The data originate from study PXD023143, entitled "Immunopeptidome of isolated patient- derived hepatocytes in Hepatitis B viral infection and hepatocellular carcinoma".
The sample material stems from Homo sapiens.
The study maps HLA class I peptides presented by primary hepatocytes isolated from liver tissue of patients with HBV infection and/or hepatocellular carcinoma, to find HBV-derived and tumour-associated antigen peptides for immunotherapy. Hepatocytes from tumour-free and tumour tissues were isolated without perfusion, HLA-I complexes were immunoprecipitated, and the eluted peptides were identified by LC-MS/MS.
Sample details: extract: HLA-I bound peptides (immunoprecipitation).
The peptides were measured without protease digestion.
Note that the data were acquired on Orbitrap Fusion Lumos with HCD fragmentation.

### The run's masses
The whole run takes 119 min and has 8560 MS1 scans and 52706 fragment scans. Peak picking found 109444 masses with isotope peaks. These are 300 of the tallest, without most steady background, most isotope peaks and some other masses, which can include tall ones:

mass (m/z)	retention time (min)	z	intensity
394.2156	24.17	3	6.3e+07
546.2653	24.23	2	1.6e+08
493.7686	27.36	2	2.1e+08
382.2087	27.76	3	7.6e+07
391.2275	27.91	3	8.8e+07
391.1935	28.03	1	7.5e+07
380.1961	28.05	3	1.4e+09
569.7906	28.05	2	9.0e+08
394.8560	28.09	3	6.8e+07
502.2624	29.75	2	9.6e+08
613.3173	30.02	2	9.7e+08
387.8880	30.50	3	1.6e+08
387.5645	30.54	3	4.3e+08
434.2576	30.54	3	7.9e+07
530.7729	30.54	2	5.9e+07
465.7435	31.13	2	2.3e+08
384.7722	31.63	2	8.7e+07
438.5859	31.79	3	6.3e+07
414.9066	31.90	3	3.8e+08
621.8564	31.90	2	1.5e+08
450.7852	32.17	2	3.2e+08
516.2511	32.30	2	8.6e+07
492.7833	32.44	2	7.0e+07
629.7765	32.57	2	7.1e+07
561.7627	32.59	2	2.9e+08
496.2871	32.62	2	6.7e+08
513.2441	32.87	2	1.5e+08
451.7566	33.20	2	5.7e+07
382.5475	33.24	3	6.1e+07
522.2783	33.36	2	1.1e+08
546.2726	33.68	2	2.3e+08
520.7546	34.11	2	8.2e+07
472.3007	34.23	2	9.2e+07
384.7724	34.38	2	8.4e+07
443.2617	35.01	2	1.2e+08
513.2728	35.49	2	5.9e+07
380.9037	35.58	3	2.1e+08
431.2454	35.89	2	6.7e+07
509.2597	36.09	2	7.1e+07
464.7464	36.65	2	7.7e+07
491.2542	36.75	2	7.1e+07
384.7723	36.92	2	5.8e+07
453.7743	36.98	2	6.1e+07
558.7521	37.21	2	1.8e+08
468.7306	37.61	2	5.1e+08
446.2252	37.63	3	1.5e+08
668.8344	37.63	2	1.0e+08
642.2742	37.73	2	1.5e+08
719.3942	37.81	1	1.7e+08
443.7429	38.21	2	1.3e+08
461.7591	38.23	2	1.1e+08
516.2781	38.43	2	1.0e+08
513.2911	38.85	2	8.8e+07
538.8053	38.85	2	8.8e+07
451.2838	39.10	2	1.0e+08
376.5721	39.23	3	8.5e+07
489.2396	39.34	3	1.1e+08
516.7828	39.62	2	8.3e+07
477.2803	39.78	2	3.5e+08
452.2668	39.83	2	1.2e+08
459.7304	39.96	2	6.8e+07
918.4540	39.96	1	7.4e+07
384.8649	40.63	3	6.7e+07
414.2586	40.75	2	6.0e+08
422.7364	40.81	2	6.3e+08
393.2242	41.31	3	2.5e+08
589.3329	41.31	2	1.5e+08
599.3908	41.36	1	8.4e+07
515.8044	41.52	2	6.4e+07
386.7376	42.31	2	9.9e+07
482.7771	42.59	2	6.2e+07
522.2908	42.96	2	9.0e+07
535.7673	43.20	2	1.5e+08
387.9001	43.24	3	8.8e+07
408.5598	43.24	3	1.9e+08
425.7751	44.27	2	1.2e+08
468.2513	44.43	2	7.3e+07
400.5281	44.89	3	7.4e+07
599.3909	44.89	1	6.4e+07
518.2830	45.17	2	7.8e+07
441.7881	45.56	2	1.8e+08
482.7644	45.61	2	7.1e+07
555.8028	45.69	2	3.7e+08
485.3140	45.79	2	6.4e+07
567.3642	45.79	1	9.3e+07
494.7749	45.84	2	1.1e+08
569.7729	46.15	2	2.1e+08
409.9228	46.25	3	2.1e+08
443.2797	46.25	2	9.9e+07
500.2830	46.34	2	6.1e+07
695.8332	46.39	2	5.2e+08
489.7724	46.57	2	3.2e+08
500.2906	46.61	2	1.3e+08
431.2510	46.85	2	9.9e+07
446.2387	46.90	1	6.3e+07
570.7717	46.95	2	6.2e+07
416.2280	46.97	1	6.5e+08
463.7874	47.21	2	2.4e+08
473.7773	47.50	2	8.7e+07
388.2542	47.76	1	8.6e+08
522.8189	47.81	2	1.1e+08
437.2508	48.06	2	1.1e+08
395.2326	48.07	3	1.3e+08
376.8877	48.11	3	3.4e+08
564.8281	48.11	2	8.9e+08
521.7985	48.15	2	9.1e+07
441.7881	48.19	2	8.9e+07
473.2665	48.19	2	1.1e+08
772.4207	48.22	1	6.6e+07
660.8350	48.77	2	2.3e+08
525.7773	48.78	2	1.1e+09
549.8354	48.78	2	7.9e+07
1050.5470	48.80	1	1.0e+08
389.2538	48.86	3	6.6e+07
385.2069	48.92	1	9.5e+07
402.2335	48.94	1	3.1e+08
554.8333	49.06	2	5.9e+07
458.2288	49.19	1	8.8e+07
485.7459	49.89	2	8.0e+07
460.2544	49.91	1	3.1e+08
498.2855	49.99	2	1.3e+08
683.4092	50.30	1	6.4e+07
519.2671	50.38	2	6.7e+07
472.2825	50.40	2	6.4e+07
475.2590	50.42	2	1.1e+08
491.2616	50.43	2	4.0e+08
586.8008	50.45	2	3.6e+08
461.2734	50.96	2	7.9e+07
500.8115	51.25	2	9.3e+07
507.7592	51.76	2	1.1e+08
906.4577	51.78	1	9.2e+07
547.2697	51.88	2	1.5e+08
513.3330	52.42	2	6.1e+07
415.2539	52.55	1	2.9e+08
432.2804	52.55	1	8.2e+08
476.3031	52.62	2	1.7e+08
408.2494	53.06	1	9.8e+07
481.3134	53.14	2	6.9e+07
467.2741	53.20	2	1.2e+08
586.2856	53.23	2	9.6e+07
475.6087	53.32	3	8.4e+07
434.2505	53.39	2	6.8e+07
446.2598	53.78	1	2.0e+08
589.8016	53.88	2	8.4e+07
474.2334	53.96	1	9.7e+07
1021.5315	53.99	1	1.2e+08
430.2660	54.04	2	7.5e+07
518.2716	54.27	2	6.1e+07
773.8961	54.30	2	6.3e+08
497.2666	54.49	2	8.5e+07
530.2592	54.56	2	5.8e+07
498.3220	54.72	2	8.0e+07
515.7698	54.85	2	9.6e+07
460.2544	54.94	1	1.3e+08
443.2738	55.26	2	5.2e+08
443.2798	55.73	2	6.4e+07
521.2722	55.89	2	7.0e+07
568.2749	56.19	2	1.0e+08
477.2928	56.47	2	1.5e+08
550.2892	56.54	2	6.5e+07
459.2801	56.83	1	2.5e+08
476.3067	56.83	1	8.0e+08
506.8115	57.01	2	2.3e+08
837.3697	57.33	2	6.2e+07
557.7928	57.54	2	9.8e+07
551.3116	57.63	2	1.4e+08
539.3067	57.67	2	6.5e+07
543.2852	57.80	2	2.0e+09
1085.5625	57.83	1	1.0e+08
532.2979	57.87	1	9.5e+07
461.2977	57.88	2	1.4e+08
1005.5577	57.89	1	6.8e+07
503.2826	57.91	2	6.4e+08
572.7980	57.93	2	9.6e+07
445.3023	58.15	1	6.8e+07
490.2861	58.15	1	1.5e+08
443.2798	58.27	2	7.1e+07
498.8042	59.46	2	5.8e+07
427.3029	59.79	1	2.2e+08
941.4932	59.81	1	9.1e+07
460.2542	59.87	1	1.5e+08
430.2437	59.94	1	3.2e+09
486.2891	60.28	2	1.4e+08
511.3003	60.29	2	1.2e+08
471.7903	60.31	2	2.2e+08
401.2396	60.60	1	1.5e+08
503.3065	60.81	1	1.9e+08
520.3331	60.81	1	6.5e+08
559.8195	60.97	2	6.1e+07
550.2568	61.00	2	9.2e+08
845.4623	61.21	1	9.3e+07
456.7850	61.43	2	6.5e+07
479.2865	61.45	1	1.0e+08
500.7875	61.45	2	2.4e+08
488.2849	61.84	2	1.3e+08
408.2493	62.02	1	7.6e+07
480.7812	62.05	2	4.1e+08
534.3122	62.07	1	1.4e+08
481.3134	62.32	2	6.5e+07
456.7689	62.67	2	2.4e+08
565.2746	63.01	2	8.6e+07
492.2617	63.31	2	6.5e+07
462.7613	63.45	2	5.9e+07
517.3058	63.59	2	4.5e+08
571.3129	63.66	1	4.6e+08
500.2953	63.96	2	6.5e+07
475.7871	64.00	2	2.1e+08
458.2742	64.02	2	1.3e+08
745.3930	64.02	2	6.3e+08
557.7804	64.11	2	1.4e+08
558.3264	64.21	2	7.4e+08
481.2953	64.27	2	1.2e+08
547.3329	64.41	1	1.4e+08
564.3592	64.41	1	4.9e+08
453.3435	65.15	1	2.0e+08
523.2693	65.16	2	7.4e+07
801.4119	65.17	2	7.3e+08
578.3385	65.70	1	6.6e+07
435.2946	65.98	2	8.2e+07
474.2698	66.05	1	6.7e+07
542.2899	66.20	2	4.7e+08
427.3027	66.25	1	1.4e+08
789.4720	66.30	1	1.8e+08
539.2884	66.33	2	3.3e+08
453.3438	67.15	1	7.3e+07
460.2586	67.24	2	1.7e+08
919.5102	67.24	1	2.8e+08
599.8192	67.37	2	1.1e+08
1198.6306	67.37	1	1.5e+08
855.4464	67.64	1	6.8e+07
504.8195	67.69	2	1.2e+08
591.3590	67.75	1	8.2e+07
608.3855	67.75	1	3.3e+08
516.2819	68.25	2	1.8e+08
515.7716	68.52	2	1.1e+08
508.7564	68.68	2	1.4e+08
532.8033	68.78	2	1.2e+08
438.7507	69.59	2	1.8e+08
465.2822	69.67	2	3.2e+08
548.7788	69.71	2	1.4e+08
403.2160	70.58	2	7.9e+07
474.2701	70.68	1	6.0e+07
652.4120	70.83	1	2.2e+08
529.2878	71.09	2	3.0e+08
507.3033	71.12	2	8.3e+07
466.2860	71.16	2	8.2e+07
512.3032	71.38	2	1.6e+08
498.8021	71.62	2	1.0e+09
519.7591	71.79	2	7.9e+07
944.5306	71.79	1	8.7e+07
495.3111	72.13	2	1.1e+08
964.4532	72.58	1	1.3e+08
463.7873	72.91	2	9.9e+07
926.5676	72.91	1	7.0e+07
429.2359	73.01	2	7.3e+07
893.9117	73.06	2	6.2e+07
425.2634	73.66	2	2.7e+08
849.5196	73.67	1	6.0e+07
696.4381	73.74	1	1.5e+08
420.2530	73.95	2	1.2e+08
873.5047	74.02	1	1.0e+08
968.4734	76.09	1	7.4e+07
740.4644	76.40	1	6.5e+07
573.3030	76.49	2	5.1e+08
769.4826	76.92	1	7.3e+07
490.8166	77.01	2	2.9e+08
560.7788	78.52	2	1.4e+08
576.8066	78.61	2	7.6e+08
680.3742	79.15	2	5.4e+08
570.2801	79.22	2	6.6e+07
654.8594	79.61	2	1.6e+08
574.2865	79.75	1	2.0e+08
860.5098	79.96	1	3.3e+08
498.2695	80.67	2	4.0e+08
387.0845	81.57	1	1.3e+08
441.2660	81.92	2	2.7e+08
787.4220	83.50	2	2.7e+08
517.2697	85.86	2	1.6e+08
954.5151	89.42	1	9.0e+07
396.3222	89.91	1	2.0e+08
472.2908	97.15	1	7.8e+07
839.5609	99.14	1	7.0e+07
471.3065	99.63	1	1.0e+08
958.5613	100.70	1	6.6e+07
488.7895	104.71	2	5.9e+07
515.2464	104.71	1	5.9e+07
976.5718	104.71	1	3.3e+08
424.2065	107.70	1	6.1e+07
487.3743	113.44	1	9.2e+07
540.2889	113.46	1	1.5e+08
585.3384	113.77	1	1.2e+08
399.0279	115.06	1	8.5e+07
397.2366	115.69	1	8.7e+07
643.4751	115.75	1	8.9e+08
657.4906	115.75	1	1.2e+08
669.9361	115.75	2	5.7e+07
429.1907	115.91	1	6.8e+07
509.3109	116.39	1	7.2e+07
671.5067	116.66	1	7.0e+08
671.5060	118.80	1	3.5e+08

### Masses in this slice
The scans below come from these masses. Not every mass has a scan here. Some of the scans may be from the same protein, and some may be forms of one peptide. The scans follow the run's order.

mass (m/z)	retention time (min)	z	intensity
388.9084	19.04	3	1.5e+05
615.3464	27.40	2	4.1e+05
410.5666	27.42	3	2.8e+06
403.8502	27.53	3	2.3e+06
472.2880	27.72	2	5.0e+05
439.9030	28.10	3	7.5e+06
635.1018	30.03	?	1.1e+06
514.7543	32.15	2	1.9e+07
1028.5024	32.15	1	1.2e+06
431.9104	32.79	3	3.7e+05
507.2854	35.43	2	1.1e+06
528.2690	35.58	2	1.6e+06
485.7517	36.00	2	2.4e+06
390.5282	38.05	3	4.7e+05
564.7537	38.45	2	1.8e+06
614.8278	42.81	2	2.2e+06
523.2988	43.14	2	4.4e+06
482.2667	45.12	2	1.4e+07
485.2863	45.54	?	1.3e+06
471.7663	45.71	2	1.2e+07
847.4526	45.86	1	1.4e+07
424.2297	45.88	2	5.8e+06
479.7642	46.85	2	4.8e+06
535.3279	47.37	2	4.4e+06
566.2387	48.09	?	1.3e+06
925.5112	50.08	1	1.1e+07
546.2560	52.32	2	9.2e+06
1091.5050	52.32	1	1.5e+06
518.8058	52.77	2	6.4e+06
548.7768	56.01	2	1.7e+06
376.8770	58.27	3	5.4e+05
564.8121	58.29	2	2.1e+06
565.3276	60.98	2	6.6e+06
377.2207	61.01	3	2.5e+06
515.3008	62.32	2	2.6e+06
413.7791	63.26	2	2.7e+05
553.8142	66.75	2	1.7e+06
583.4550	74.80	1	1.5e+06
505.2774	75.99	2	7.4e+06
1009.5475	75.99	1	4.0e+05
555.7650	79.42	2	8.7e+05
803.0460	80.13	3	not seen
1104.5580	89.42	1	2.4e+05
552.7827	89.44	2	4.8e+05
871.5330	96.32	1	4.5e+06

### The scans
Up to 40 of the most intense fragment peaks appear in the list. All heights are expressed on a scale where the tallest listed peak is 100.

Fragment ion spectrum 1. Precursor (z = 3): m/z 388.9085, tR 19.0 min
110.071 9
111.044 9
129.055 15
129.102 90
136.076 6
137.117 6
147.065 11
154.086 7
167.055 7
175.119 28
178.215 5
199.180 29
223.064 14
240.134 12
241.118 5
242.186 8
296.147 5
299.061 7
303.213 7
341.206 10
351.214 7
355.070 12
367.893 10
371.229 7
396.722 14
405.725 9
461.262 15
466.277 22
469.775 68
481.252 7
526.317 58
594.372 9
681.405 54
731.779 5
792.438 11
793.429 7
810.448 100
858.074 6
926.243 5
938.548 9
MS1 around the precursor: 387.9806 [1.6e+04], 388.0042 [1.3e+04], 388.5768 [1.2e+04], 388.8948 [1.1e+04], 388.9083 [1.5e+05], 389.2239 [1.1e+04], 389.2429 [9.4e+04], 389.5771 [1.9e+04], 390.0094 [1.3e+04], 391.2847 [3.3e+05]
Peak labels:
- Imm-Y, 136.076
- y1, 175.119
- a2, 199.180
- int(LK), 242.186
- y2, 303.213
- y5^2+, 341.206
- y8^3+, 351.214
- int(LKE), 371.229
- y6-18^2+, 396.722
- y6^2+, 405.725
- y7-17^2+, 461.262
- y3, 466.277
- y7^2+, 469.775
- y8^2+, 526.317
- y4, 594.372
- y5, 681.405
- y6-18, 792.438
- y6, 810.448
- y7, 938.548
Candidate: ILKESKYKR - 99%

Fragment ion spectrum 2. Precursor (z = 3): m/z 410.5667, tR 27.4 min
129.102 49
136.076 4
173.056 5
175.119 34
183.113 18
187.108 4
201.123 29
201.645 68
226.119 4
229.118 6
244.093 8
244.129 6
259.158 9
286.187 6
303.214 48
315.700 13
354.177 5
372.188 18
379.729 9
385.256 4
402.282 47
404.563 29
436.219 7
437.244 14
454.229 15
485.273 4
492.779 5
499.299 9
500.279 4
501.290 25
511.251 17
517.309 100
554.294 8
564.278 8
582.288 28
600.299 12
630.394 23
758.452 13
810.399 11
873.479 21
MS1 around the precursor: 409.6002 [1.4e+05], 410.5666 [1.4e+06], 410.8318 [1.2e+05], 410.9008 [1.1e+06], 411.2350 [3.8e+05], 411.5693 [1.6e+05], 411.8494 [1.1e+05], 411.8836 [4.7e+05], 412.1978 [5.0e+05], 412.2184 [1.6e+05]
Peak labels:
- int(DG), 173.056
- y1, 175.119
- a2, 201.123
- y3^2+, 201.645
- b2, 229.118
- int(DGA), 244.093
- int(KD), 244.129
- y4^2+, 259.158
- y2-17, 286.187
- y2, 303.214
- y5^2+, 315.700
- int(KDGA), 372.188
- y7^2+, 379.729
- y3-17, 385.256
- y3, 402.282
- precursor-18^3+, 404.563
- y8^2+, 437.244
- b4-18, 454.229
- y9-17^2+, 492.779
- y4-18, 499.299
- y4-17, 500.279
- y9^2+, 501.290
- b5-18, 511.251
- y4, 517.309
- b6-18, 582.288
- b6, 600.299
- y5, 630.394
- y7, 758.452
- b8-18, 810.399
- y8, 873.479
Candidate: EVKDGALDVKR - 99%

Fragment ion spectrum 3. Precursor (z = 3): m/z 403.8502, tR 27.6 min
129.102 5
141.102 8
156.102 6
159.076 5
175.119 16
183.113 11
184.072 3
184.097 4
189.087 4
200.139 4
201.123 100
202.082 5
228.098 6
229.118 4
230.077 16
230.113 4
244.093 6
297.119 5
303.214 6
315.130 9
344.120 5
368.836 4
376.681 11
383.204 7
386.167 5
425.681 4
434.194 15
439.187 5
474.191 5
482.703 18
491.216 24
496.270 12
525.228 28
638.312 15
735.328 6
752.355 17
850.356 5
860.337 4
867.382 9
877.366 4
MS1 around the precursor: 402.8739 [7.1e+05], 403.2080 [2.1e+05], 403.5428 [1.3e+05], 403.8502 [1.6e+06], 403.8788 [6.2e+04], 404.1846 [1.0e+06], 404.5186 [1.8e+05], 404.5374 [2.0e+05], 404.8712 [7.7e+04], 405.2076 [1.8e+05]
Peak labels: no assignments
Candidate: unassigned

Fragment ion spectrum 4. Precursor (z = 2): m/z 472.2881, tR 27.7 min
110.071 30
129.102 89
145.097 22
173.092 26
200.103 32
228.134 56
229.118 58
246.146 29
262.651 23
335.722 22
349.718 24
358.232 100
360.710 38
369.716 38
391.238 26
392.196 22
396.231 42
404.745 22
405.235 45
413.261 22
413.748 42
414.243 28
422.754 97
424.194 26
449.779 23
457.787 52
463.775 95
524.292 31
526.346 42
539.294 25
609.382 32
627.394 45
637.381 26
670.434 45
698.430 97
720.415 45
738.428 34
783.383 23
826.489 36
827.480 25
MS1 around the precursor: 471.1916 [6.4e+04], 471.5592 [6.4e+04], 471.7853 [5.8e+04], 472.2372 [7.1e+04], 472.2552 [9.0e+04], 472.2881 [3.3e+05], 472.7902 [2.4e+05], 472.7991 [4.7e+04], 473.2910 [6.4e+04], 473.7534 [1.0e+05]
Peak labels:
- y2-18, 228.134
- y2-17, 229.118
- y2, 246.146
- b6^2+, 349.718
- b3-17, 396.231
- b7-18^2+, 404.745
- b7-17^2+, 405.235
- b3, 413.261
- b7^2+, 413.748
- precursor-17^2+, 463.775
- b4, 526.346
- b5-18, 609.382
- b5, 627.394
- a6, 670.434
- b6, 698.430
- b7, 826.489
Candidate: RQKLTAQV - 99%

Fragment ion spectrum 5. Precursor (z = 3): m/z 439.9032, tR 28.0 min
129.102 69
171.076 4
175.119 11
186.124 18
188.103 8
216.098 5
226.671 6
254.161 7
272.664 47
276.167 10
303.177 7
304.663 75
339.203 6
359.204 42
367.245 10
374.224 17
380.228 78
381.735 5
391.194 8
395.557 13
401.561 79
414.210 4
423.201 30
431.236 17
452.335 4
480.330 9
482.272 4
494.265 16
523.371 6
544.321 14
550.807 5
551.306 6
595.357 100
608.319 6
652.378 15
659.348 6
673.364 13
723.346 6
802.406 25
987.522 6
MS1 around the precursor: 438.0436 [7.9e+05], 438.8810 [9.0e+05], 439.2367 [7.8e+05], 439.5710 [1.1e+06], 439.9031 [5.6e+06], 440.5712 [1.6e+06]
Peak labels:
- y1, 175.119
- y5-64^2+, 272.664
- y2, 276.167
- y5^2+, 304.663
- y3-64, 359.204
- int(PRL), 367.245
- y10^3+, 401.561
- y3, 423.201
- int(PRLI), 480.330
- b4, 482.272
- b5, 595.357
- y5, 608.319
- int(PRLIDG), 652.378
- precursor^2+, 659.348
- y6, 723.346
Candidate: DPRLIDGKM(+15.99)TR - 99%
Further peaks fit a co-eluting peptide: NTIGKEEIQQR (3+, m/z 439.24): b2 216.098, y2 303.177, y3 431.236, y4 544.321, y5 673.364, y6 802.406, y8 987.522

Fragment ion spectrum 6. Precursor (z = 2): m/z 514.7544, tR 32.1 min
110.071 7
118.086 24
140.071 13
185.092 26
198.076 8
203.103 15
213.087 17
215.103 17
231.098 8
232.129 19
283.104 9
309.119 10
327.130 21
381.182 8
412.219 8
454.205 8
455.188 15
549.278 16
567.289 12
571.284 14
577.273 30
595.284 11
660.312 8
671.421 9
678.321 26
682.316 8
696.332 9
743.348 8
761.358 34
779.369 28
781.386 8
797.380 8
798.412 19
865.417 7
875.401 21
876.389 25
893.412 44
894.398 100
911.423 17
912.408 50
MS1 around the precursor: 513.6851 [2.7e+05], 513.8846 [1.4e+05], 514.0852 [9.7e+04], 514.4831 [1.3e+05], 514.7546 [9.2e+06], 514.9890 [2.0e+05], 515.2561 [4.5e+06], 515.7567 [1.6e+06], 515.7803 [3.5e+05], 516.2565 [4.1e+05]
Peak labels:
- Imm-H, 110.071
- y1, 118.086
- a2, 203.103
- b2-18, 213.087
- y2-17, 215.103
- b2, 231.098
- y2, 232.129
- b3-18, 327.130
- int(HTTN), 454.205
- a5, 567.289
- y5, 571.284
- b5-18, 577.273
- b5, 595.284
- b6-18, 678.321
- b6, 696.332
- b7-18, 779.369
- y7-17, 781.386
- b7, 797.380
- y7, 798.412
- b8-18, 893.412
- b8-17, 894.398
- b8, 911.423
Candidate: ETNLHTTNV - 99%

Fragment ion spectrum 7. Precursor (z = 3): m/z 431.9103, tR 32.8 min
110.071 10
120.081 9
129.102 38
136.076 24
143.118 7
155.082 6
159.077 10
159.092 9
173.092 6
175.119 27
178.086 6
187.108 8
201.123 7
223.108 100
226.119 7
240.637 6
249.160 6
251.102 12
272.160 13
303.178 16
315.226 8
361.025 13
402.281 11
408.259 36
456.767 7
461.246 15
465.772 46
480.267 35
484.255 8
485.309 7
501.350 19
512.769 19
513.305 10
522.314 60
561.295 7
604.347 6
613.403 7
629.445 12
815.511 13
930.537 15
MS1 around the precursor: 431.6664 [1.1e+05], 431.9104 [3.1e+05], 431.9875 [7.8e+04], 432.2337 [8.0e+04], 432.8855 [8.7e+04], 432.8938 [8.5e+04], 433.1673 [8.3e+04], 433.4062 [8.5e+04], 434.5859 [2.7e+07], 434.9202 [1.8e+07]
Peak labels:
- Imm-Y, 136.076
- y1, 175.119
- a2, 223.108
- b2, 251.102
- y5^2+, 315.226
- y3, 402.281
- y7^2+, 408.259
- y8-18^2+, 456.767
- y8^2+, 465.772
- y4, 501.350
- y9-18^2+, 513.305
- y9^2+, 522.314
- y5, 629.445
- y7, 815.511
- y8, 930.537
Candidate: SYIDGEKVVKR - 99%

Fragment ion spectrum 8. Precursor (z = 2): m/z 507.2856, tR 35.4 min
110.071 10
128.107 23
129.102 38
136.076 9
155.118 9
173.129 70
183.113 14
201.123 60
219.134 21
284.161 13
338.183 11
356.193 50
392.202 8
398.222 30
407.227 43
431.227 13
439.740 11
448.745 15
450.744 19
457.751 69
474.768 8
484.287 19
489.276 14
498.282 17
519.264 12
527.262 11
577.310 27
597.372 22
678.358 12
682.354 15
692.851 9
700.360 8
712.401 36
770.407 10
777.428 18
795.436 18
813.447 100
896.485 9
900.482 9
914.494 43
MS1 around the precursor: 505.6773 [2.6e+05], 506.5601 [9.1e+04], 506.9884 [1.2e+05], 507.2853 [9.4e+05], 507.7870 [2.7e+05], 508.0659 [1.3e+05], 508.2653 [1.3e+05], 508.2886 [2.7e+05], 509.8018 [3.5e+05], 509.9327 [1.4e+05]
Peak labels:
- Imm-H, 110.071
- a2, 173.129
- b2-18, 183.113
- b2, 201.123
- y2, 219.134
- b3-18, 284.161
- y3-18, 338.183
- y3, 356.193
- b7^2+, 398.222
- y7^2+, 407.227
- y8-18^2+, 448.745
- y8^2+, 457.751
- y4, 484.287
- precursor-18^2+, 498.282
- y5, 597.372
- y6, 712.401
- b7-18, 777.428
- b7, 795.436
- y7, 813.447
- y8-18, 896.485
- y8, 914.494
Candidate: VTTDIKHSI - 99%

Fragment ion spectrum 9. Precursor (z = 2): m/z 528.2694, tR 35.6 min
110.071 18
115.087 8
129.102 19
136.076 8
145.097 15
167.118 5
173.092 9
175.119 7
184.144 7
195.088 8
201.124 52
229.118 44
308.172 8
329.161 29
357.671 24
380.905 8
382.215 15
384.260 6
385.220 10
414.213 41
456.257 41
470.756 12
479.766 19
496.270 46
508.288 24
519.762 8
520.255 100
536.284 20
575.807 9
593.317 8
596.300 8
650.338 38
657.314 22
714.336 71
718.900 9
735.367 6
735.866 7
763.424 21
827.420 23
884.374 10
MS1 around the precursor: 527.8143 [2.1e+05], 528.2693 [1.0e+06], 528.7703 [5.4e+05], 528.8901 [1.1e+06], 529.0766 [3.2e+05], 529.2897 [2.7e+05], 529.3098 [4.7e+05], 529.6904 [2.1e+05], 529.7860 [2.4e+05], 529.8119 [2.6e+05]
Peak labels:
- Imm-H, 110.071
- y1, 175.119
- int(GH), 195.088
- a2, 201.124
- b2, 229.118
- int(LGH), 308.172
- y5^2+, 329.161
- y6^2+, 357.671
- y7-64^2+, 382.215
- y7^2+, 414.213
- y4-64, 456.257
- y8^2+, 470.756
- precursor-64^2+, 496.270
- a5, 508.288
- y4, 520.255
- b5, 536.284
- y5-64, 593.317
- y6-64, 650.338
- y5, 657.314
- y6, 714.336
- y7-64, 763.424
- y7, 827.420
Candidate: DLLGHPM(+15.99)TR - 99%

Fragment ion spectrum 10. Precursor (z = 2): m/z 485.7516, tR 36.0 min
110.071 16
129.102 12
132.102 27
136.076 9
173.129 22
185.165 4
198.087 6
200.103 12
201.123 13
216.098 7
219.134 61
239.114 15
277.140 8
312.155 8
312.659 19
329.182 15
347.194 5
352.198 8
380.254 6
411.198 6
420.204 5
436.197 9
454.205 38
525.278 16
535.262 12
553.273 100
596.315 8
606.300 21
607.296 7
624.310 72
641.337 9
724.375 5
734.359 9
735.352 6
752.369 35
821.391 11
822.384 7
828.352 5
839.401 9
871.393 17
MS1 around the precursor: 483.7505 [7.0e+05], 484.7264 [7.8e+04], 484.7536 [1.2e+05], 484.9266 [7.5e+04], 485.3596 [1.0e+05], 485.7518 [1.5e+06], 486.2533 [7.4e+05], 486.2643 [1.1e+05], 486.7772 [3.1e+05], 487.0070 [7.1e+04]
Peak labels:
- Imm-H, 110.071
- y1, 132.102
- int(TN-18), 198.087
- int(AQ), 200.103
- y2-18, 201.123
- int(TN), 216.098
- y2, 219.134
- b2, 239.114
- b5^2+, 277.140
- b6^2+, 312.659
- y3-18, 329.182
- y3, 347.194
- b8-18^2+, 411.198
- b8^2+, 420.204
- b4-18, 436.197
- b4, 454.205
- a5, 525.278
- b5-18, 535.262
- b5, 553.273
- a6, 596.315
- b6-18, 606.300
- b6, 624.310
- a7, 724.375
- b7-18, 734.359
- b7, 752.369
- b8-18, 821.391
- b8, 839.401
Candidate: HTTNVAQSI - 99%

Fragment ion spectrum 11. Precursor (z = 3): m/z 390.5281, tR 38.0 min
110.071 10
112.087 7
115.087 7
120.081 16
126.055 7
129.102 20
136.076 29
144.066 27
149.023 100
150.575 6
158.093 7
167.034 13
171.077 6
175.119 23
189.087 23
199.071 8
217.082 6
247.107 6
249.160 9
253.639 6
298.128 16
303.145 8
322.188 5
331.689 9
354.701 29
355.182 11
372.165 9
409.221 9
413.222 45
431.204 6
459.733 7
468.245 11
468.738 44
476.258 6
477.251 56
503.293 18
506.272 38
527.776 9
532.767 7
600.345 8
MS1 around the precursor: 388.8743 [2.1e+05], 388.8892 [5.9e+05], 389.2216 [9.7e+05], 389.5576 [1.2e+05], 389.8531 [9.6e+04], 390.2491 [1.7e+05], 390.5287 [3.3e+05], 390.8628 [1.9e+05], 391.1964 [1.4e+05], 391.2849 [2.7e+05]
Peak labels:
- Imm-R-17, 112.087
- Imm-F, 120.081
- Imm-Y, 136.076
- y1-17, 158.093
- y1, 175.119
- a2, 189.087
- b2-18, 199.071
- b2, 217.082
- y4^2+, 253.639
- y2, 322.188
- y5^2+, 331.689
- y3, 409.221
- y6^2+, 413.222
- y7-18^2+, 468.245
- y7-17^2+, 468.738
- y7^2+, 477.251
- y4, 506.272
- y8^2+, 527.776
Candidate: DTQYRPSFR - 99%

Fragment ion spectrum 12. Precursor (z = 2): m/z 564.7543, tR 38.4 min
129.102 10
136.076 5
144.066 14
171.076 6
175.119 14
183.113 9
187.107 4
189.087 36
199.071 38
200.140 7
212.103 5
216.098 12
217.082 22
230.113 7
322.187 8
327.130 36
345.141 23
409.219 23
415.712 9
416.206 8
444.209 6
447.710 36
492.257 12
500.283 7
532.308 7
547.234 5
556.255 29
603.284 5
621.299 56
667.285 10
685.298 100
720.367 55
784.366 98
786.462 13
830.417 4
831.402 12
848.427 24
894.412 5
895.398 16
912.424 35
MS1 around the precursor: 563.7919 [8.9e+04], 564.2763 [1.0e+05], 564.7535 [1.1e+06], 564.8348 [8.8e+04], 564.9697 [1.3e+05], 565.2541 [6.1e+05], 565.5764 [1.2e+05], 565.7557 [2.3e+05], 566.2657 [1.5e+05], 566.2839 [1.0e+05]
Peak labels:
- y1, 175.119
- a2, 189.087
- b2-18, 199.071
- int(TQ-18), 212.103
- b2, 217.082
- int(TQ), 230.113
- y2, 322.187
- b3-18, 327.130
- b3, 345.141
- y3, 409.219
- b4, 444.209
- y7-18^2+, 447.710
- y4-64, 492.257
- y4, 556.255
- y5-64, 621.299
- y5-18, 667.285
- y5, 685.298
- y6-64, 720.367
- y6, 784.366
- y7-64, 848.427
- y7-18, 894.412
- y7-17, 895.398
- y7, 912.424
Candidate: DTQVEM(+15.99)SFR - 99%

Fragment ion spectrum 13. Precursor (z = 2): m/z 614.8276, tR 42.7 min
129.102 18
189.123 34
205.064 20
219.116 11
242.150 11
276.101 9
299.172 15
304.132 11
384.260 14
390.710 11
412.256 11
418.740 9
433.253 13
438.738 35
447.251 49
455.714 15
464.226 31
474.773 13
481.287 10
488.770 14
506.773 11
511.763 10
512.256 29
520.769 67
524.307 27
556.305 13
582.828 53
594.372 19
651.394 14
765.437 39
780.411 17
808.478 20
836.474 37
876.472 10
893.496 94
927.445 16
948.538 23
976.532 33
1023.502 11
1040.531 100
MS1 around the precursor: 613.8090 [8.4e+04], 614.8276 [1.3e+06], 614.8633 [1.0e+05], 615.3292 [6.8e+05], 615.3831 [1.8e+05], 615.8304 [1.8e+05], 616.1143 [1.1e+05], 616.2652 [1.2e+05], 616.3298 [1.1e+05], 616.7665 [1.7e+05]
Peak labels:
- y2, 189.123
- int(GM(+15.99)), 205.064
- int(AGM(+15.99)), 276.101
- int(GM(+15.99)V), 304.132
- b8^2+, 418.740
- b9-17^2+, 438.738
- b9^2+, 447.251
- b4, 481.287
- b10-18^2+, 511.763
- b10-17^2+, 512.256
- b10^2+, 520.769
- precursor-64^2+, 582.828
- b5, 594.372
- b6, 651.394
- b7, 765.437
- a8, 808.478
- b8, 836.474
- b9-17, 876.472
- b9, 893.496
- b10-64, 976.532
- b10-17, 1023.502
- b10, 1040.531
Candidate: LPRNIGNAGM(+15.99)VA - 99%

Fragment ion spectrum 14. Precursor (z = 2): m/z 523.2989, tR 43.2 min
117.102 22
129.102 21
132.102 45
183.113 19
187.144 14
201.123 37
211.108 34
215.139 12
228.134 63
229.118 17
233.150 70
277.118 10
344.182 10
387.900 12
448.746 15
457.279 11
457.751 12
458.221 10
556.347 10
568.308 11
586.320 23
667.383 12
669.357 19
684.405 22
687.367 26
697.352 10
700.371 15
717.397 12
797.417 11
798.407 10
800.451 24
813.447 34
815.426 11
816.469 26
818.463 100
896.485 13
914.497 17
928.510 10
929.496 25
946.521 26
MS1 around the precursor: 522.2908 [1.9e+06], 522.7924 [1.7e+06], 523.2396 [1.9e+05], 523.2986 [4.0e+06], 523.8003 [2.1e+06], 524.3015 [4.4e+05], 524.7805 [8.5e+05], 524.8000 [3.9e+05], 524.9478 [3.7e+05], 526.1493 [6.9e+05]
Peak labels:
- y1, 132.102
- int(SL-18), 183.113
- int(SL), 201.123
- b2-17, 211.108
- y2-18, 215.139
- b2, 228.134
- y2, 233.150
- y3-18, 344.182
- b8-18^2+, 448.746
- int(QKSL), 457.279
- b8^2+, 457.751
- b5, 556.347
- b6-17, 667.383
- b6, 684.405
- y7-18, 800.451
- b7, 813.447
- y7, 818.463
- b8-18, 896.485
- b8, 914.497
- y8-18, 928.510
- y8-17, 929.496
- y8, 946.521
Candidate: VQKSLQETI - 99%

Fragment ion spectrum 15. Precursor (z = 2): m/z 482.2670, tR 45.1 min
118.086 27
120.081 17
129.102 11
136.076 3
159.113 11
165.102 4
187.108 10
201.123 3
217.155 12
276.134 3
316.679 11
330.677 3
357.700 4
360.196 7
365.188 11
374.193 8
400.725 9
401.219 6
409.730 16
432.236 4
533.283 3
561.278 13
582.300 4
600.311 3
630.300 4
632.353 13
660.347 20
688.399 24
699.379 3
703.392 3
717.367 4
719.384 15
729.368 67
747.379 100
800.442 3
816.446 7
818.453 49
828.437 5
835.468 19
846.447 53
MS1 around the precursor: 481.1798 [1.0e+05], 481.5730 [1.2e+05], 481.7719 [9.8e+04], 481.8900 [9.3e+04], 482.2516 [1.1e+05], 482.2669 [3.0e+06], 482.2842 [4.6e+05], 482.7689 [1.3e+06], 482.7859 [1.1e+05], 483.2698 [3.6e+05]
Peak labels:
- y1, 118.086
- Imm-F, 120.081
- int(VS-28), 159.113
- int(VS), 187.108
- y2, 217.155
- b2, 276.134
- b5^2+, 330.677
- b6-18^2+, 365.188
- b6^2+, 374.193
- b3, 432.236
- a4, 533.283
- b4, 561.278
- a5, 632.353
- b5, 660.347
- y6, 688.399
- a6, 719.384
- b6-18, 729.368
- b6, 747.379
- a7, 818.453
- b7-18, 828.437
- b7, 846.447
Candidate: FQREVSVV - 99%

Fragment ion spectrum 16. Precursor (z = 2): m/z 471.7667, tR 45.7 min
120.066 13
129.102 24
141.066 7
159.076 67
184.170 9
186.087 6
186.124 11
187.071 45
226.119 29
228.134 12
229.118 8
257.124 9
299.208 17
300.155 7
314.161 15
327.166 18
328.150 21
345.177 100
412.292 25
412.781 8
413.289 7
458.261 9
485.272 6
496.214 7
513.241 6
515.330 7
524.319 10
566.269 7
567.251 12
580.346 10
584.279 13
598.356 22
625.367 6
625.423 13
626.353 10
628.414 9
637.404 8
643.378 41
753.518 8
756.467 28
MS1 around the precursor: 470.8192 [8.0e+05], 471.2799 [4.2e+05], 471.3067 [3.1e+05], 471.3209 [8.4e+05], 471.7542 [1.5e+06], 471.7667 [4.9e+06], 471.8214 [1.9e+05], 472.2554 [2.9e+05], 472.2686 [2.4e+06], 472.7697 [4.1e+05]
Peak labels:
- y1, 120.066
- a2, 159.076
- int(GK), 186.124
- b2, 187.071
- int(PQ), 226.119
- int(LGK), 299.208
- b3, 300.155
- y3-18, 327.166
- y3-17, 328.150
- y3, 345.177
- int(LGKI), 412.292
- y4, 458.261
- b5, 485.272
- b6-18, 580.346
- b6, 598.356
- y6-18, 625.367
- y6-17, 626.353
- y6, 643.378
- y7, 756.467
Candidate: DALGKIPQT - 99%

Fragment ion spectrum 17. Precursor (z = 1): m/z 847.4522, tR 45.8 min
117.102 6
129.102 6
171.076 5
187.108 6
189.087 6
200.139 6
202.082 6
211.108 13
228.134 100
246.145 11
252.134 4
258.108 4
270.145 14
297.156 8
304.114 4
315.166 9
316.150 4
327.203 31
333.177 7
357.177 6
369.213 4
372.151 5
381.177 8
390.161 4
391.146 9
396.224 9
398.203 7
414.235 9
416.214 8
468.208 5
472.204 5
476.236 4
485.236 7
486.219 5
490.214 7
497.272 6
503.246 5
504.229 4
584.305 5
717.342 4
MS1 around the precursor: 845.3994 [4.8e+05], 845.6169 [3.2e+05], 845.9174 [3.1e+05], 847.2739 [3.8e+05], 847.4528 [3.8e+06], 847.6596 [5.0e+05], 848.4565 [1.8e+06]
Peak labels:
- int(ST-18), 171.076
- int(VS), 187.108
- int(ST), 189.087
- a2, 200.139
- int(SN), 202.082
- b2, 228.134
- y2, 246.145
- y3-18, 315.166
- b3, 327.203
- y3, 333.177
- int(STSN), 390.161
- b4-18, 396.224
- b4, 414.235
- y4-18, 416.214
- b5-18, 497.272
- y5-18, 503.246
- y5-17, 504.229
- b6-18, 584.305
Candidate: VQVSTSNI - 99%

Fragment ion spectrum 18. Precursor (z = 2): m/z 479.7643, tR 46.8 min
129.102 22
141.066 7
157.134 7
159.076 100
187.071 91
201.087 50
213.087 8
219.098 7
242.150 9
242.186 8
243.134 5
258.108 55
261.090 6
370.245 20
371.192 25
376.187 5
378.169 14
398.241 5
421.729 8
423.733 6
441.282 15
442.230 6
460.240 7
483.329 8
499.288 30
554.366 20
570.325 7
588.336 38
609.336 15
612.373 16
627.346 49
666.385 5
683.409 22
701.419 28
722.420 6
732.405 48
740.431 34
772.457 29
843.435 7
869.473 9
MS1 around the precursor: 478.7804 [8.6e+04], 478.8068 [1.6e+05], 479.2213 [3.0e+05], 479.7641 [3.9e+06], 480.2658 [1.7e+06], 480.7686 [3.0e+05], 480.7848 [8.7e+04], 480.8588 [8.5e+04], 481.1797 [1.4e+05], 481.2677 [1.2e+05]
Peak labels:
- a2, 159.076
- b2, 187.071
- y2-18, 201.087
- y2, 219.098
- int(QL), 242.150
- int(LK), 242.186
- int(LE), 243.134
- b3, 258.108
- int(LKQ), 370.245
- b4, 371.192
- int(ALKQ), 441.282
- y4-18, 442.230
- y4, 460.240
- int(LKQL), 483.329
- b5, 499.288
- y5-18, 570.325
- y5, 588.336
- b6-18, 609.336
- b6, 627.346
- y6-18, 683.409
- y6, 701.419
- b7-18, 722.420
- b7, 740.431
- y7, 772.457
- b8, 869.473
Candidate: DAALKQLEA - 99%

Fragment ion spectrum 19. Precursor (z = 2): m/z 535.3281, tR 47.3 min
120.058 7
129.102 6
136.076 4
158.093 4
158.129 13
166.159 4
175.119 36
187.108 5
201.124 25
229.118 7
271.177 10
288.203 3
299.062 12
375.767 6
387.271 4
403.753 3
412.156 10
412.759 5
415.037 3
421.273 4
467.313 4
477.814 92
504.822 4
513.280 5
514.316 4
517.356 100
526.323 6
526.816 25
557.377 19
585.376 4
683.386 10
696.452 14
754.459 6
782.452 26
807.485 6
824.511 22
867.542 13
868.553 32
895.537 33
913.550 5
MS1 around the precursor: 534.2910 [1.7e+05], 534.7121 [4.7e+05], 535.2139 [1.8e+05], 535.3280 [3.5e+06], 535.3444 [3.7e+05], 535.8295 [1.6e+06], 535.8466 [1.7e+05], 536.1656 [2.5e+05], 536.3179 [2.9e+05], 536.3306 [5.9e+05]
Peak labels:
- y1-17, 158.093
- y1, 175.119
- a2, 201.124
- b2, 229.118
- y2-17, 271.177
- y2, 288.203
- y3, 387.271
- y7-17^2+, 412.759
- y7^2+, 421.273
- y8^2+, 477.814
- b4, 513.280
- precursor-18^2+, 526.323
- precursor-17^2+, 526.816
- y5, 557.377
- b6, 683.386
- y6-17, 696.452
- a7, 754.459
- b7, 782.452
- y7-17, 824.511
- a8, 867.542
- b8, 895.537
Candidate: DIQRGLVLR - 99%

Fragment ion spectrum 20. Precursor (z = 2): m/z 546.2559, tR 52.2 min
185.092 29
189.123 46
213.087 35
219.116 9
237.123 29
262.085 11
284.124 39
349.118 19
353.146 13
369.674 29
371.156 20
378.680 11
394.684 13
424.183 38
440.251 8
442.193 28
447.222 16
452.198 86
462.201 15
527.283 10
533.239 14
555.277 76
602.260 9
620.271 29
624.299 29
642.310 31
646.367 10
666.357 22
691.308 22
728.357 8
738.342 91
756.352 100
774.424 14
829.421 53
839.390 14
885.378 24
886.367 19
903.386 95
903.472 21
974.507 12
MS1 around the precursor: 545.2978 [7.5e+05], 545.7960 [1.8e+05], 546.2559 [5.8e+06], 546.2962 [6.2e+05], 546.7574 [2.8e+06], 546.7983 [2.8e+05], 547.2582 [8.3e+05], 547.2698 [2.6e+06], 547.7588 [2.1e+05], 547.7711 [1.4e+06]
Peak labels:
- a2, 185.092
- y2, 189.123
- b2, 213.087
- int(NM(+15.99)), 262.085
- b3, 284.124
- int(SNM(+15.99)), 349.118
- b4-18, 353.146
- b4, 371.156
- b5-18, 424.183
- int(PASAL), 440.251
- b5, 442.193
- int(LSNM(+15.99)), 462.201
- a6, 527.283
- b6, 555.277
- b7-18, 624.299
- b7, 642.310
- a8, 728.357
- b8-18, 738.342
- b8, 756.352
- b9-64, 839.390
- b9-18, 885.378
- b9-17, 886.367
- b9, 903.386
Candidate: DPASALSNM(+15.99)VA - 99%

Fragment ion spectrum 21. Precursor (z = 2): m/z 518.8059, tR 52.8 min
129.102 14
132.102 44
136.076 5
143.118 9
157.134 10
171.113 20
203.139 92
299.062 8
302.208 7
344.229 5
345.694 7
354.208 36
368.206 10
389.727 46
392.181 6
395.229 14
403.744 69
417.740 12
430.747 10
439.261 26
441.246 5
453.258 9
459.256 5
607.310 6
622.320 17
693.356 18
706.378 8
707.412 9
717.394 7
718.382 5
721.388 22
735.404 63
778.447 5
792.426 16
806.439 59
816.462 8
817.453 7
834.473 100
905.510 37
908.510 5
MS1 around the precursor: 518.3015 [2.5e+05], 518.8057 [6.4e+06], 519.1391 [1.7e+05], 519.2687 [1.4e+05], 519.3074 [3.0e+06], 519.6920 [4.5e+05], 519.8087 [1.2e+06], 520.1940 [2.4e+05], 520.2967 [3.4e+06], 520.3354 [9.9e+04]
Peak labels:
- y1, 132.102
- Imm-Y, 136.076
- int(VA-28), 143.118
- int(VA), 171.113
- y2, 203.139
- y3, 302.208
- b3, 344.229
- b6^2+, 368.206
- int(DYI), 392.181
- b7^2+, 417.740
- b4-18, 441.246
- b8^2+, 453.258
- b4, 459.256
- b5, 622.320
- a6, 707.412
- b6-18, 717.394
- b6-17, 718.382
- b6, 735.404
- b7-18, 816.462
- b7-17, 817.453
- b7, 834.473
- b8, 905.510
- y8, 908.510
Candidate: KSKDYIVAL - 99%

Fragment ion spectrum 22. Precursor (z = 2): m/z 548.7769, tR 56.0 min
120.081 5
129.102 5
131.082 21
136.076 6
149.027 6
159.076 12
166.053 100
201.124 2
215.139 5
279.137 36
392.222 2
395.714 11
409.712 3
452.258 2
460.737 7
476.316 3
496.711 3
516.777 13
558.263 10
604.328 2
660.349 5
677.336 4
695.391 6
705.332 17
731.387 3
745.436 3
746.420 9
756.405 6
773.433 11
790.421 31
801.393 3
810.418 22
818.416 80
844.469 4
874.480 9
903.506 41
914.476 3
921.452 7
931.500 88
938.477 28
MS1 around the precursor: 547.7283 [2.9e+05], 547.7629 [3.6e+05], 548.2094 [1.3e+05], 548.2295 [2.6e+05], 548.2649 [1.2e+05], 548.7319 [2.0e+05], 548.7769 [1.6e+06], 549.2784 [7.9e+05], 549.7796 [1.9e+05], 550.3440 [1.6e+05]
Peak labels:
- Imm-F, 120.081
- a2, 131.082
- b2, 159.076
- y1, 166.053
- y2-64, 215.139
- y2, 279.137
- y3, 392.222
- b7^2+, 409.712
- y7-18^2+, 460.737
- precursor-64^2+, 516.777
- b5, 558.263
- a6, 677.336
- y5, 695.391
- b6, 705.332
- y6-64, 746.420
- a7, 790.421
- b7-17, 801.393
- y6, 810.418
- b7, 818.416
- y7-64, 874.480
- a8, 903.506
- b8-17, 914.476
- y7-17, 921.452
- b8, 931.500
- y7, 938.477
Candidate: SAQDRFLIM(+15.99) - 99%

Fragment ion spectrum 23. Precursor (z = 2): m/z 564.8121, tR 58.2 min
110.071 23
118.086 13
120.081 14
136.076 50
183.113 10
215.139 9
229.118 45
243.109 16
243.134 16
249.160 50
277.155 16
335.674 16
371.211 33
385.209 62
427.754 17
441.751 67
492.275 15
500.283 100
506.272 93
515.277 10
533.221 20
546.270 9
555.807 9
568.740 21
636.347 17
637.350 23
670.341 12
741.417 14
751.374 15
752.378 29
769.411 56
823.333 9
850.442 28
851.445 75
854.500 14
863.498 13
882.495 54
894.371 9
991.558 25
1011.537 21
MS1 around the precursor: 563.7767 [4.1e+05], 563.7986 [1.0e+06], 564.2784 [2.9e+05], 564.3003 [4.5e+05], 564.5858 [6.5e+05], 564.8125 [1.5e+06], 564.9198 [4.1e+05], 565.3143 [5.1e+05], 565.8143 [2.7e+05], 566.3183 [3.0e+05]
Peak labels:
- Imm-H, 110.071
- y1, 118.086
- Imm-F, 120.081
- int(LE-28), 215.139
- y2-18, 229.118
- int(LE), 243.134
- b5^2+, 335.674
- b6^2+, 385.209
- b7^2+, 441.751
- b8^2+, 506.272
- precursor-18^2+, 555.807
- b5, 670.341
- a6, 741.417
- b6-17, 752.378
- b6, 769.411
- a7, 854.500
- y7, 863.498
- b7, 882.495
- y8, 991.558
- b8, 1011.537
Candidate: HQRTFVLEV - 99%

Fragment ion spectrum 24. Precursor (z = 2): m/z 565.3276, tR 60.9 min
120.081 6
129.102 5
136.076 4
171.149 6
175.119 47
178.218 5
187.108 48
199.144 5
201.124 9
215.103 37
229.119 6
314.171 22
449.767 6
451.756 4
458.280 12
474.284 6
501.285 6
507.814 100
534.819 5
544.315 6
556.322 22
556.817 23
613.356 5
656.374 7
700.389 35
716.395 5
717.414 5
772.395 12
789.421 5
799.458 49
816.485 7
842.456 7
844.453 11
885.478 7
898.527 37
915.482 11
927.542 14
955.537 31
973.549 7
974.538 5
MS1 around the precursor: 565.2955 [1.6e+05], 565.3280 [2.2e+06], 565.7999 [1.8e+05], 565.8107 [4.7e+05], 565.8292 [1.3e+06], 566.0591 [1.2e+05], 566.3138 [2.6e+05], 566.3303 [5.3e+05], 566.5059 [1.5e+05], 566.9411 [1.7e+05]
Peak labels:
- int(VV-28), 171.149
- y1, 175.119
- a2, 187.108
- int(VV), 199.144
- b2, 215.103
- b3, 314.171
- y7-17^2+, 449.767
- y7^2+, 458.280
- y3, 474.284
- y8^2+, 507.814
- precursor-18^2+, 556.322
- precursor-17^2+, 556.817
- y4-17, 613.356
- b6, 656.374
- y5-17, 700.389
- y5, 717.414
- y6-17, 799.458
- y6, 816.485
- b7, 842.456
- y7-17, 898.527
- a8, 927.542
- b8, 955.537
Candidate: DVVVSRWLR - 99%

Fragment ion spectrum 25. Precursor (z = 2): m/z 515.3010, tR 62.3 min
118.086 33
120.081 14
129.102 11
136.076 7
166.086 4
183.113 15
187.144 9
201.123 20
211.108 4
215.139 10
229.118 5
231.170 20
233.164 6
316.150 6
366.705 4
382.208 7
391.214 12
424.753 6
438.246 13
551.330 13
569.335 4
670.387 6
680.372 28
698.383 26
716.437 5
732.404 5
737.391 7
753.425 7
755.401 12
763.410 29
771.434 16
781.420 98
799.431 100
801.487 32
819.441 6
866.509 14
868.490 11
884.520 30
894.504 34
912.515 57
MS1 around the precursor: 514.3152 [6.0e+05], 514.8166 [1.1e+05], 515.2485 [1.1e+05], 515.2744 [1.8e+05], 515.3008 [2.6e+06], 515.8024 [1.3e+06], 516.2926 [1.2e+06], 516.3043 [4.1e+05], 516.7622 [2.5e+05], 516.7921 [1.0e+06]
Peak labels:
- y1, 118.086
- int(TL-28), 187.144
- a2, 201.123
- b2-18, 211.108
- int(TL), 215.139
- b2, 229.118
- y2, 231.170
- b7-18^2+, 391.214
- b4-18, 438.246
- b5-18, 551.330
- b5, 569.335
- a6, 670.387
- b6-18, 680.372
- b6, 698.383
- a7, 771.434
- b7-18, 781.420
- b7, 799.431
- y7, 801.487
- a8, 884.520
- b8-18, 894.504
- b8, 912.515
Candidate: EVARLETLV - 99%

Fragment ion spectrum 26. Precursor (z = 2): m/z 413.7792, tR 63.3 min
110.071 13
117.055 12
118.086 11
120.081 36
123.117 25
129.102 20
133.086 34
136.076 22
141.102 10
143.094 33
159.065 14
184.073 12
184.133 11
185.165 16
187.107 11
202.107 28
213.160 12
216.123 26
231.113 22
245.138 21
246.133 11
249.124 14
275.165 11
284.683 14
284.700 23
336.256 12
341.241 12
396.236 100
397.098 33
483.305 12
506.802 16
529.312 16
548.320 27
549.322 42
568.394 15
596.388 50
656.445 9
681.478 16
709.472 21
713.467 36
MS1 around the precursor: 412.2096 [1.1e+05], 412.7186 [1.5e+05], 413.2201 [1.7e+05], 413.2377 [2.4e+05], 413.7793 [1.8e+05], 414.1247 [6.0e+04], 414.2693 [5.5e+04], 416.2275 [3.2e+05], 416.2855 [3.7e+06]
Peak labels:
- y1, 118.086
- y2-18, 213.160
- b5, 483.305
- a6, 568.394
- b6, 596.388
- y6, 656.445
- a7, 681.478
- b7, 709.472
- y7, 713.467
Candidate: LGGRVLLV - 85%; IVNRLLV - 10%

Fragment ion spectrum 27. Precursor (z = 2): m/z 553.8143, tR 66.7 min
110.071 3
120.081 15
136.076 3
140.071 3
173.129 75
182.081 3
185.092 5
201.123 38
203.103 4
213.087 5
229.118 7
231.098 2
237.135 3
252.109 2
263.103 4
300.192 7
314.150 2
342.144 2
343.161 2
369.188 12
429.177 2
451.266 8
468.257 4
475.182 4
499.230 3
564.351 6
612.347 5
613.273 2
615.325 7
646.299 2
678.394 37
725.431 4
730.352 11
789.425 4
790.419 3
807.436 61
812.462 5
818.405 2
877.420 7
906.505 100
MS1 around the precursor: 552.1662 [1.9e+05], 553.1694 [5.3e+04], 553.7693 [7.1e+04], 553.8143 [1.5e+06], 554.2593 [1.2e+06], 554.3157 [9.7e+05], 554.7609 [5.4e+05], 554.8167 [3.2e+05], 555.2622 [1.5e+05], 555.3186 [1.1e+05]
Peak labels:
- Imm-Y, 136.076
- a2, 173.129
- y1, 182.081
- b2, 201.123
- int(VE), 229.118
- b3, 300.192
- int(VEN), 343.161
- y3, 451.266
- y4, 564.351
- y5, 678.394
- y6-18, 789.425
- y6, 807.436
- b7, 812.462
- y7, 906.505
Candidate: SIVENIRIY - 99%

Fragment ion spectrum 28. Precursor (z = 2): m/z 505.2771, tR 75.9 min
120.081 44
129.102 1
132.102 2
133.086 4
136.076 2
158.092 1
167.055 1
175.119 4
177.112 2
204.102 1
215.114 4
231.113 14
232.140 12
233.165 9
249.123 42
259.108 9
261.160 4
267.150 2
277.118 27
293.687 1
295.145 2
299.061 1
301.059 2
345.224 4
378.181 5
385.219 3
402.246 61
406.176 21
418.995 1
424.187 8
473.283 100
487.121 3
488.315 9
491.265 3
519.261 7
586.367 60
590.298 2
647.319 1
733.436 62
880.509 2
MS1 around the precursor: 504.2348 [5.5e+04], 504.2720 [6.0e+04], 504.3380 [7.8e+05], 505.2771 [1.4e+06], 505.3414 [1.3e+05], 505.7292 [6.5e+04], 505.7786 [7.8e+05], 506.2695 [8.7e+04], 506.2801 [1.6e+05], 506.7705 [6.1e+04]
Peak labels:
- Imm-F, 120.081
- y1-17, 158.092
- y1, 175.119
- y2-17, 215.114
- y2, 232.140
- int(FL-28), 233.165
- a2, 249.123
- b2-18, 259.108
- int(FL), 261.160
- int(FF-28), 267.150
- b2, 277.118
- y6^2+, 293.687
- int(FF), 295.145
- y3, 345.224
- y4-17, 385.219
- y4, 402.246
- b3-18, 406.176
- b3, 424.187
- y5, 473.283
- b4-18, 519.261
- y6, 586.367
- b5-18, 590.298
- b6-18, 647.319
- y7, 733.436
- y8, 880.509
Candidate: EFFLAGIGR - 99%

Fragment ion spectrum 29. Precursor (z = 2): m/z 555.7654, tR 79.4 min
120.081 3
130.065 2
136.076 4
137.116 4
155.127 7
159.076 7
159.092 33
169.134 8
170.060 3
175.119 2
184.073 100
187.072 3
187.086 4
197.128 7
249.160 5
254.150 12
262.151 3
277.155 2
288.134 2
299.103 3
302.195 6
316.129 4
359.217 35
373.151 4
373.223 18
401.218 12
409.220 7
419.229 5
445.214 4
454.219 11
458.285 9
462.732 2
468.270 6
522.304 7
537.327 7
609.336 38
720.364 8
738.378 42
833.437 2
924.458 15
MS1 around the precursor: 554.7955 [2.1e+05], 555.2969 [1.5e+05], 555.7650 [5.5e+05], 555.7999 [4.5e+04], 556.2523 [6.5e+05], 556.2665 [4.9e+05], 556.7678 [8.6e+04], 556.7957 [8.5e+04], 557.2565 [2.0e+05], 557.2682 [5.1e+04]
Peak labels:
- Imm-F, 120.081
- a2, 159.076
- Imm-W, 159.092
- y1, 175.119
- b2, 187.072
- y2, 262.151
- int(WE-28), 288.134
- int(WE), 316.129
- b3, 373.151
- y3, 409.220
- y7-17^2+, 454.219
- y7^2+, 462.732
- y4, 522.304
- y5, 609.336
- y6-18, 720.364
- y6, 738.378
- y7, 924.458
Candidate: DAWESLFSR - 99%

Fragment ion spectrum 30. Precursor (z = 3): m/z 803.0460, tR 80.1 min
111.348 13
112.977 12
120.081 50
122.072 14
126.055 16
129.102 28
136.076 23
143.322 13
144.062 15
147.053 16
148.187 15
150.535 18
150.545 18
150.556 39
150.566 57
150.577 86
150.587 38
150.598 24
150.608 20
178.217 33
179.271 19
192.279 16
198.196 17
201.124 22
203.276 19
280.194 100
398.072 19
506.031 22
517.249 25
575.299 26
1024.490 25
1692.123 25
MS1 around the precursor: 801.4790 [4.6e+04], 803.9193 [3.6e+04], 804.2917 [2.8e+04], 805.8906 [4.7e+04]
Peak labels: no assignments
Candidate: unidentified

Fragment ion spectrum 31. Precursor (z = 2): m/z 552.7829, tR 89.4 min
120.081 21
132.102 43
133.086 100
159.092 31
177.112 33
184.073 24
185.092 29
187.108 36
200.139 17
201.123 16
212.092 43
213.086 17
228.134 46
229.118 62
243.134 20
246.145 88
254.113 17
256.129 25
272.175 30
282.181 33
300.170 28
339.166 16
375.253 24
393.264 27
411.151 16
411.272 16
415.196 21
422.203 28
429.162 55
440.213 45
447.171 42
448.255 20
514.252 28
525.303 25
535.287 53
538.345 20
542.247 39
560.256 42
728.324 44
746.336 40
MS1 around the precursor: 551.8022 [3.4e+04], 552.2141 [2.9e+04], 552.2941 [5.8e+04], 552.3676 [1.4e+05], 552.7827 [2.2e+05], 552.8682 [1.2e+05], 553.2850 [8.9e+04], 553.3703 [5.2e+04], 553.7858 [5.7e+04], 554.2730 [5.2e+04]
Peak labels:
- y1, 132.102
- Imm-W, 159.092
- b2-18, 213.086
- y2-18, 228.134
- y2-17, 229.118
- y2, 246.145
- int(DIW), 415.196
- b4-18, 429.162
- b4, 447.171
- b5-18, 542.247
- b5, 560.256
- b6-18, 728.324
- b6, 746.336
Candidate: ETTDIWINI - 98%

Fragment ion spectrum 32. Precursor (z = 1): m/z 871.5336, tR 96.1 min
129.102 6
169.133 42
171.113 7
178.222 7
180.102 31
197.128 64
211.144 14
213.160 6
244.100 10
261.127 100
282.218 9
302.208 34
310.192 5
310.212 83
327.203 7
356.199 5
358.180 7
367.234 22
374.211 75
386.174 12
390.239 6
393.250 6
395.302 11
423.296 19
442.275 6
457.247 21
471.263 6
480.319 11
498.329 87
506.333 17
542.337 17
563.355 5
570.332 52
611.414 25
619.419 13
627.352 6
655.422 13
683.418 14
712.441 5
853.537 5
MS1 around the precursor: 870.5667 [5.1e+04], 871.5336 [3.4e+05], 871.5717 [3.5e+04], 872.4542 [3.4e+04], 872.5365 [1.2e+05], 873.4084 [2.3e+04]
Peak labels:
- y2-18, 171.113
- b2-64, 197.128
- int(LP), 211.144
- int(VL), 213.160
- b2, 261.127
- y3, 302.208
- b3-64, 310.212
- int(M(+15.99)LP), 358.180
- int(PVLG), 367.234
- b3, 374.211
- int(LPVL), 423.296
- int(M(+15.99)LPV), 457.247
- b4, 471.263
- y5, 498.329
- b5-64, 506.333
- a5, 542.337
- b5, 570.332
- y6, 611.414
- b6-64, 619.419
- a6, 655.422
- b6, 683.418
Candidate: IM(+15.99)LPVLGI - 95%

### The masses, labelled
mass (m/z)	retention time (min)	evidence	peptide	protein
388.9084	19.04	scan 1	ILKESKYKR	DPP8
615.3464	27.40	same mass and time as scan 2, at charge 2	EVKDGALDVKR	IRAG2
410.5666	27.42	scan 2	EVKDGALDVKR	IRAG2
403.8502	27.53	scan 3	unassigned	-
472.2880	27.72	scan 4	RQKLTAQV	NUMA1
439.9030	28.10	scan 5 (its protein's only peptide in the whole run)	DPRLIDGKM(+15.99)TR	PROC (rests on one peptide)
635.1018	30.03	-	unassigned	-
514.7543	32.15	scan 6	ETNLHTTNV	BMPR2
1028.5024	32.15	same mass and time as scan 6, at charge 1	ETNLHTTNV	BMPR2
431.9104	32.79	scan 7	SYIDGEKVVKR	SORBS1
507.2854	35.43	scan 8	VTTDIKHSI	GNE
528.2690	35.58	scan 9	DLLGHPM(+15.99)TR	UGT1A4 (or a close relative)
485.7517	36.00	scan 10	HTTNVAQSI	BMPR2
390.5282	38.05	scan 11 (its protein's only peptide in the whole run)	DTQYRPSFR	DMGDH (rests on one peptide)
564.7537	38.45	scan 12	DTQVEM(+15.99)SFR	SORBS1
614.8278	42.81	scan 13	LPRNIGNAGM(+15.99)VA	IRAG2
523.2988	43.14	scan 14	VQKSLQETI	TMEM214
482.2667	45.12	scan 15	FQREVSVV	UGT1A4 (or a close relative)
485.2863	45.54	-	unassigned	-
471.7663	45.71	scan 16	DALGKIPQT	UGT1A4 (or a close relative)
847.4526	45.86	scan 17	VQVSTSNI	FASN
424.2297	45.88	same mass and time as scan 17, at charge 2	VQVSTSNI	FASN
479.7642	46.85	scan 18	DAALKQLEA	NUMA1
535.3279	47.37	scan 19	DIQRGLVLR	PFKL
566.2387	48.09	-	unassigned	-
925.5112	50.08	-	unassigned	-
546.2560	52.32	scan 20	DPASALSNM(+15.99)VA	FASN
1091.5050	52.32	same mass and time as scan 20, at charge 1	DPASALSNM(+15.99)VA	FASN
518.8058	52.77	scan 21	KSKDYIVAL	GNE
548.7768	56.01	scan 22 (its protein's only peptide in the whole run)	SAQDRFLIM(+15.99)	MOSPD2 (rests on one peptide)
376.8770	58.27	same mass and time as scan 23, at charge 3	HQRTFVLEV	PFKL (or a close relative)
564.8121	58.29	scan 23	HQRTFVLEV	PFKL (or a close relative)
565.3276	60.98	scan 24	DVVVSRWLR	FASN
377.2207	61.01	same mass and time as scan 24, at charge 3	DVVVSRWLR	FASN
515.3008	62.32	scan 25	EVARLETLV	NUMA1
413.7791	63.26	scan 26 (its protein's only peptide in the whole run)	LGGRVLLV	SURF4 (rests on one peptide)
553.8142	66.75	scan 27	SIVENIRIY	PFKL
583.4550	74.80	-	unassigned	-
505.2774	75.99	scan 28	EFFLAGIGR	FASN
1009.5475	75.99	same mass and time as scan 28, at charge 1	EFFLAGIGR	FASN
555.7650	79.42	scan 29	DAWESLFSR	FASN
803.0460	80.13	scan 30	unassigned	-
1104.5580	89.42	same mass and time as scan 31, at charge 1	ETTDIWINI	DPP8
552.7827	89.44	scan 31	ETTDIWINI	DPP8
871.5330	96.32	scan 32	IM(+15.99)LPVLGI	TMEM214

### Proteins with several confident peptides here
- Scans 1 and 31: 2 peptides of Dipeptidyl peptidase 8 (DPP8, Q6V1X1). These scans cover residues 441-449 and 485-493 of its 898 residues.
- Scans 2 and 13: 2 peptides of Inositol 1,4,5-triphosphate receptor associated 2 (IRAG2, Q12912). These scans cover residues 24-34 and 379-390 of its 555 residues.
- Scans 4, 18 and 25: 3 peptides of Nuclear mitotic apparatus protein 1 (NUMA1, Q14980). These scans cover residues 600-608, 915-923 and 1530-1537 of its 2115 residues.
- Scans 6 and 10: 2 peptides of Bone morphogenetic protein receptor type-2 (BMPR2, Q13873). These scans cover residues 637-649 of its 1038 residues.
- Scans 7 and 12: 2 peptides of Sorbin and SH3 domain-containing protein 1 (SORBS1, Q9BX66). These scans cover residues 484-494 and 881-889 of its 1292 residues.
- Scans 8 and 21: 2 peptides of Bifunctional UDP-N-acetylglucosamine 2-epimerase/N-acetylmannosamine kinase (GNE, Q9Y223). These scans cover residues 210-218 and 222-230 of its 722 residues.
- Scans 9, 15 and 16: 3 peptides of UDP-glucuronosyltransferase 1A4 (UGT1A4, P22310). These scans cover residues 239-246, 325-333 and 360-368 of its 534 residues. Each could also come from a close relative.
- Scans 14 and 32: 2 peptides of Transmembrane protein 214 (TMEM214, Q6NUQ4). These scans cover residues 280-287 and 432-440 of its 689 residues.
- Scans 17, 20, 24, 28 and 29: 5 peptides of Fatty acid synthase (FASN, P49327). These scans cover residues 794-802, 1077-1085, 1324-1334, 1375-1383 and 1939-1946 of its 2511 residues.
- Scans 19, 23 and 27: 3 peptides of ATP-dependent 6-phosphofructokinase, liver type (PFKL, P17858). These scans cover residues 199-207, 479-487 and 618-626 of its 780 residues. 1 of the peptides could also come from a close relative.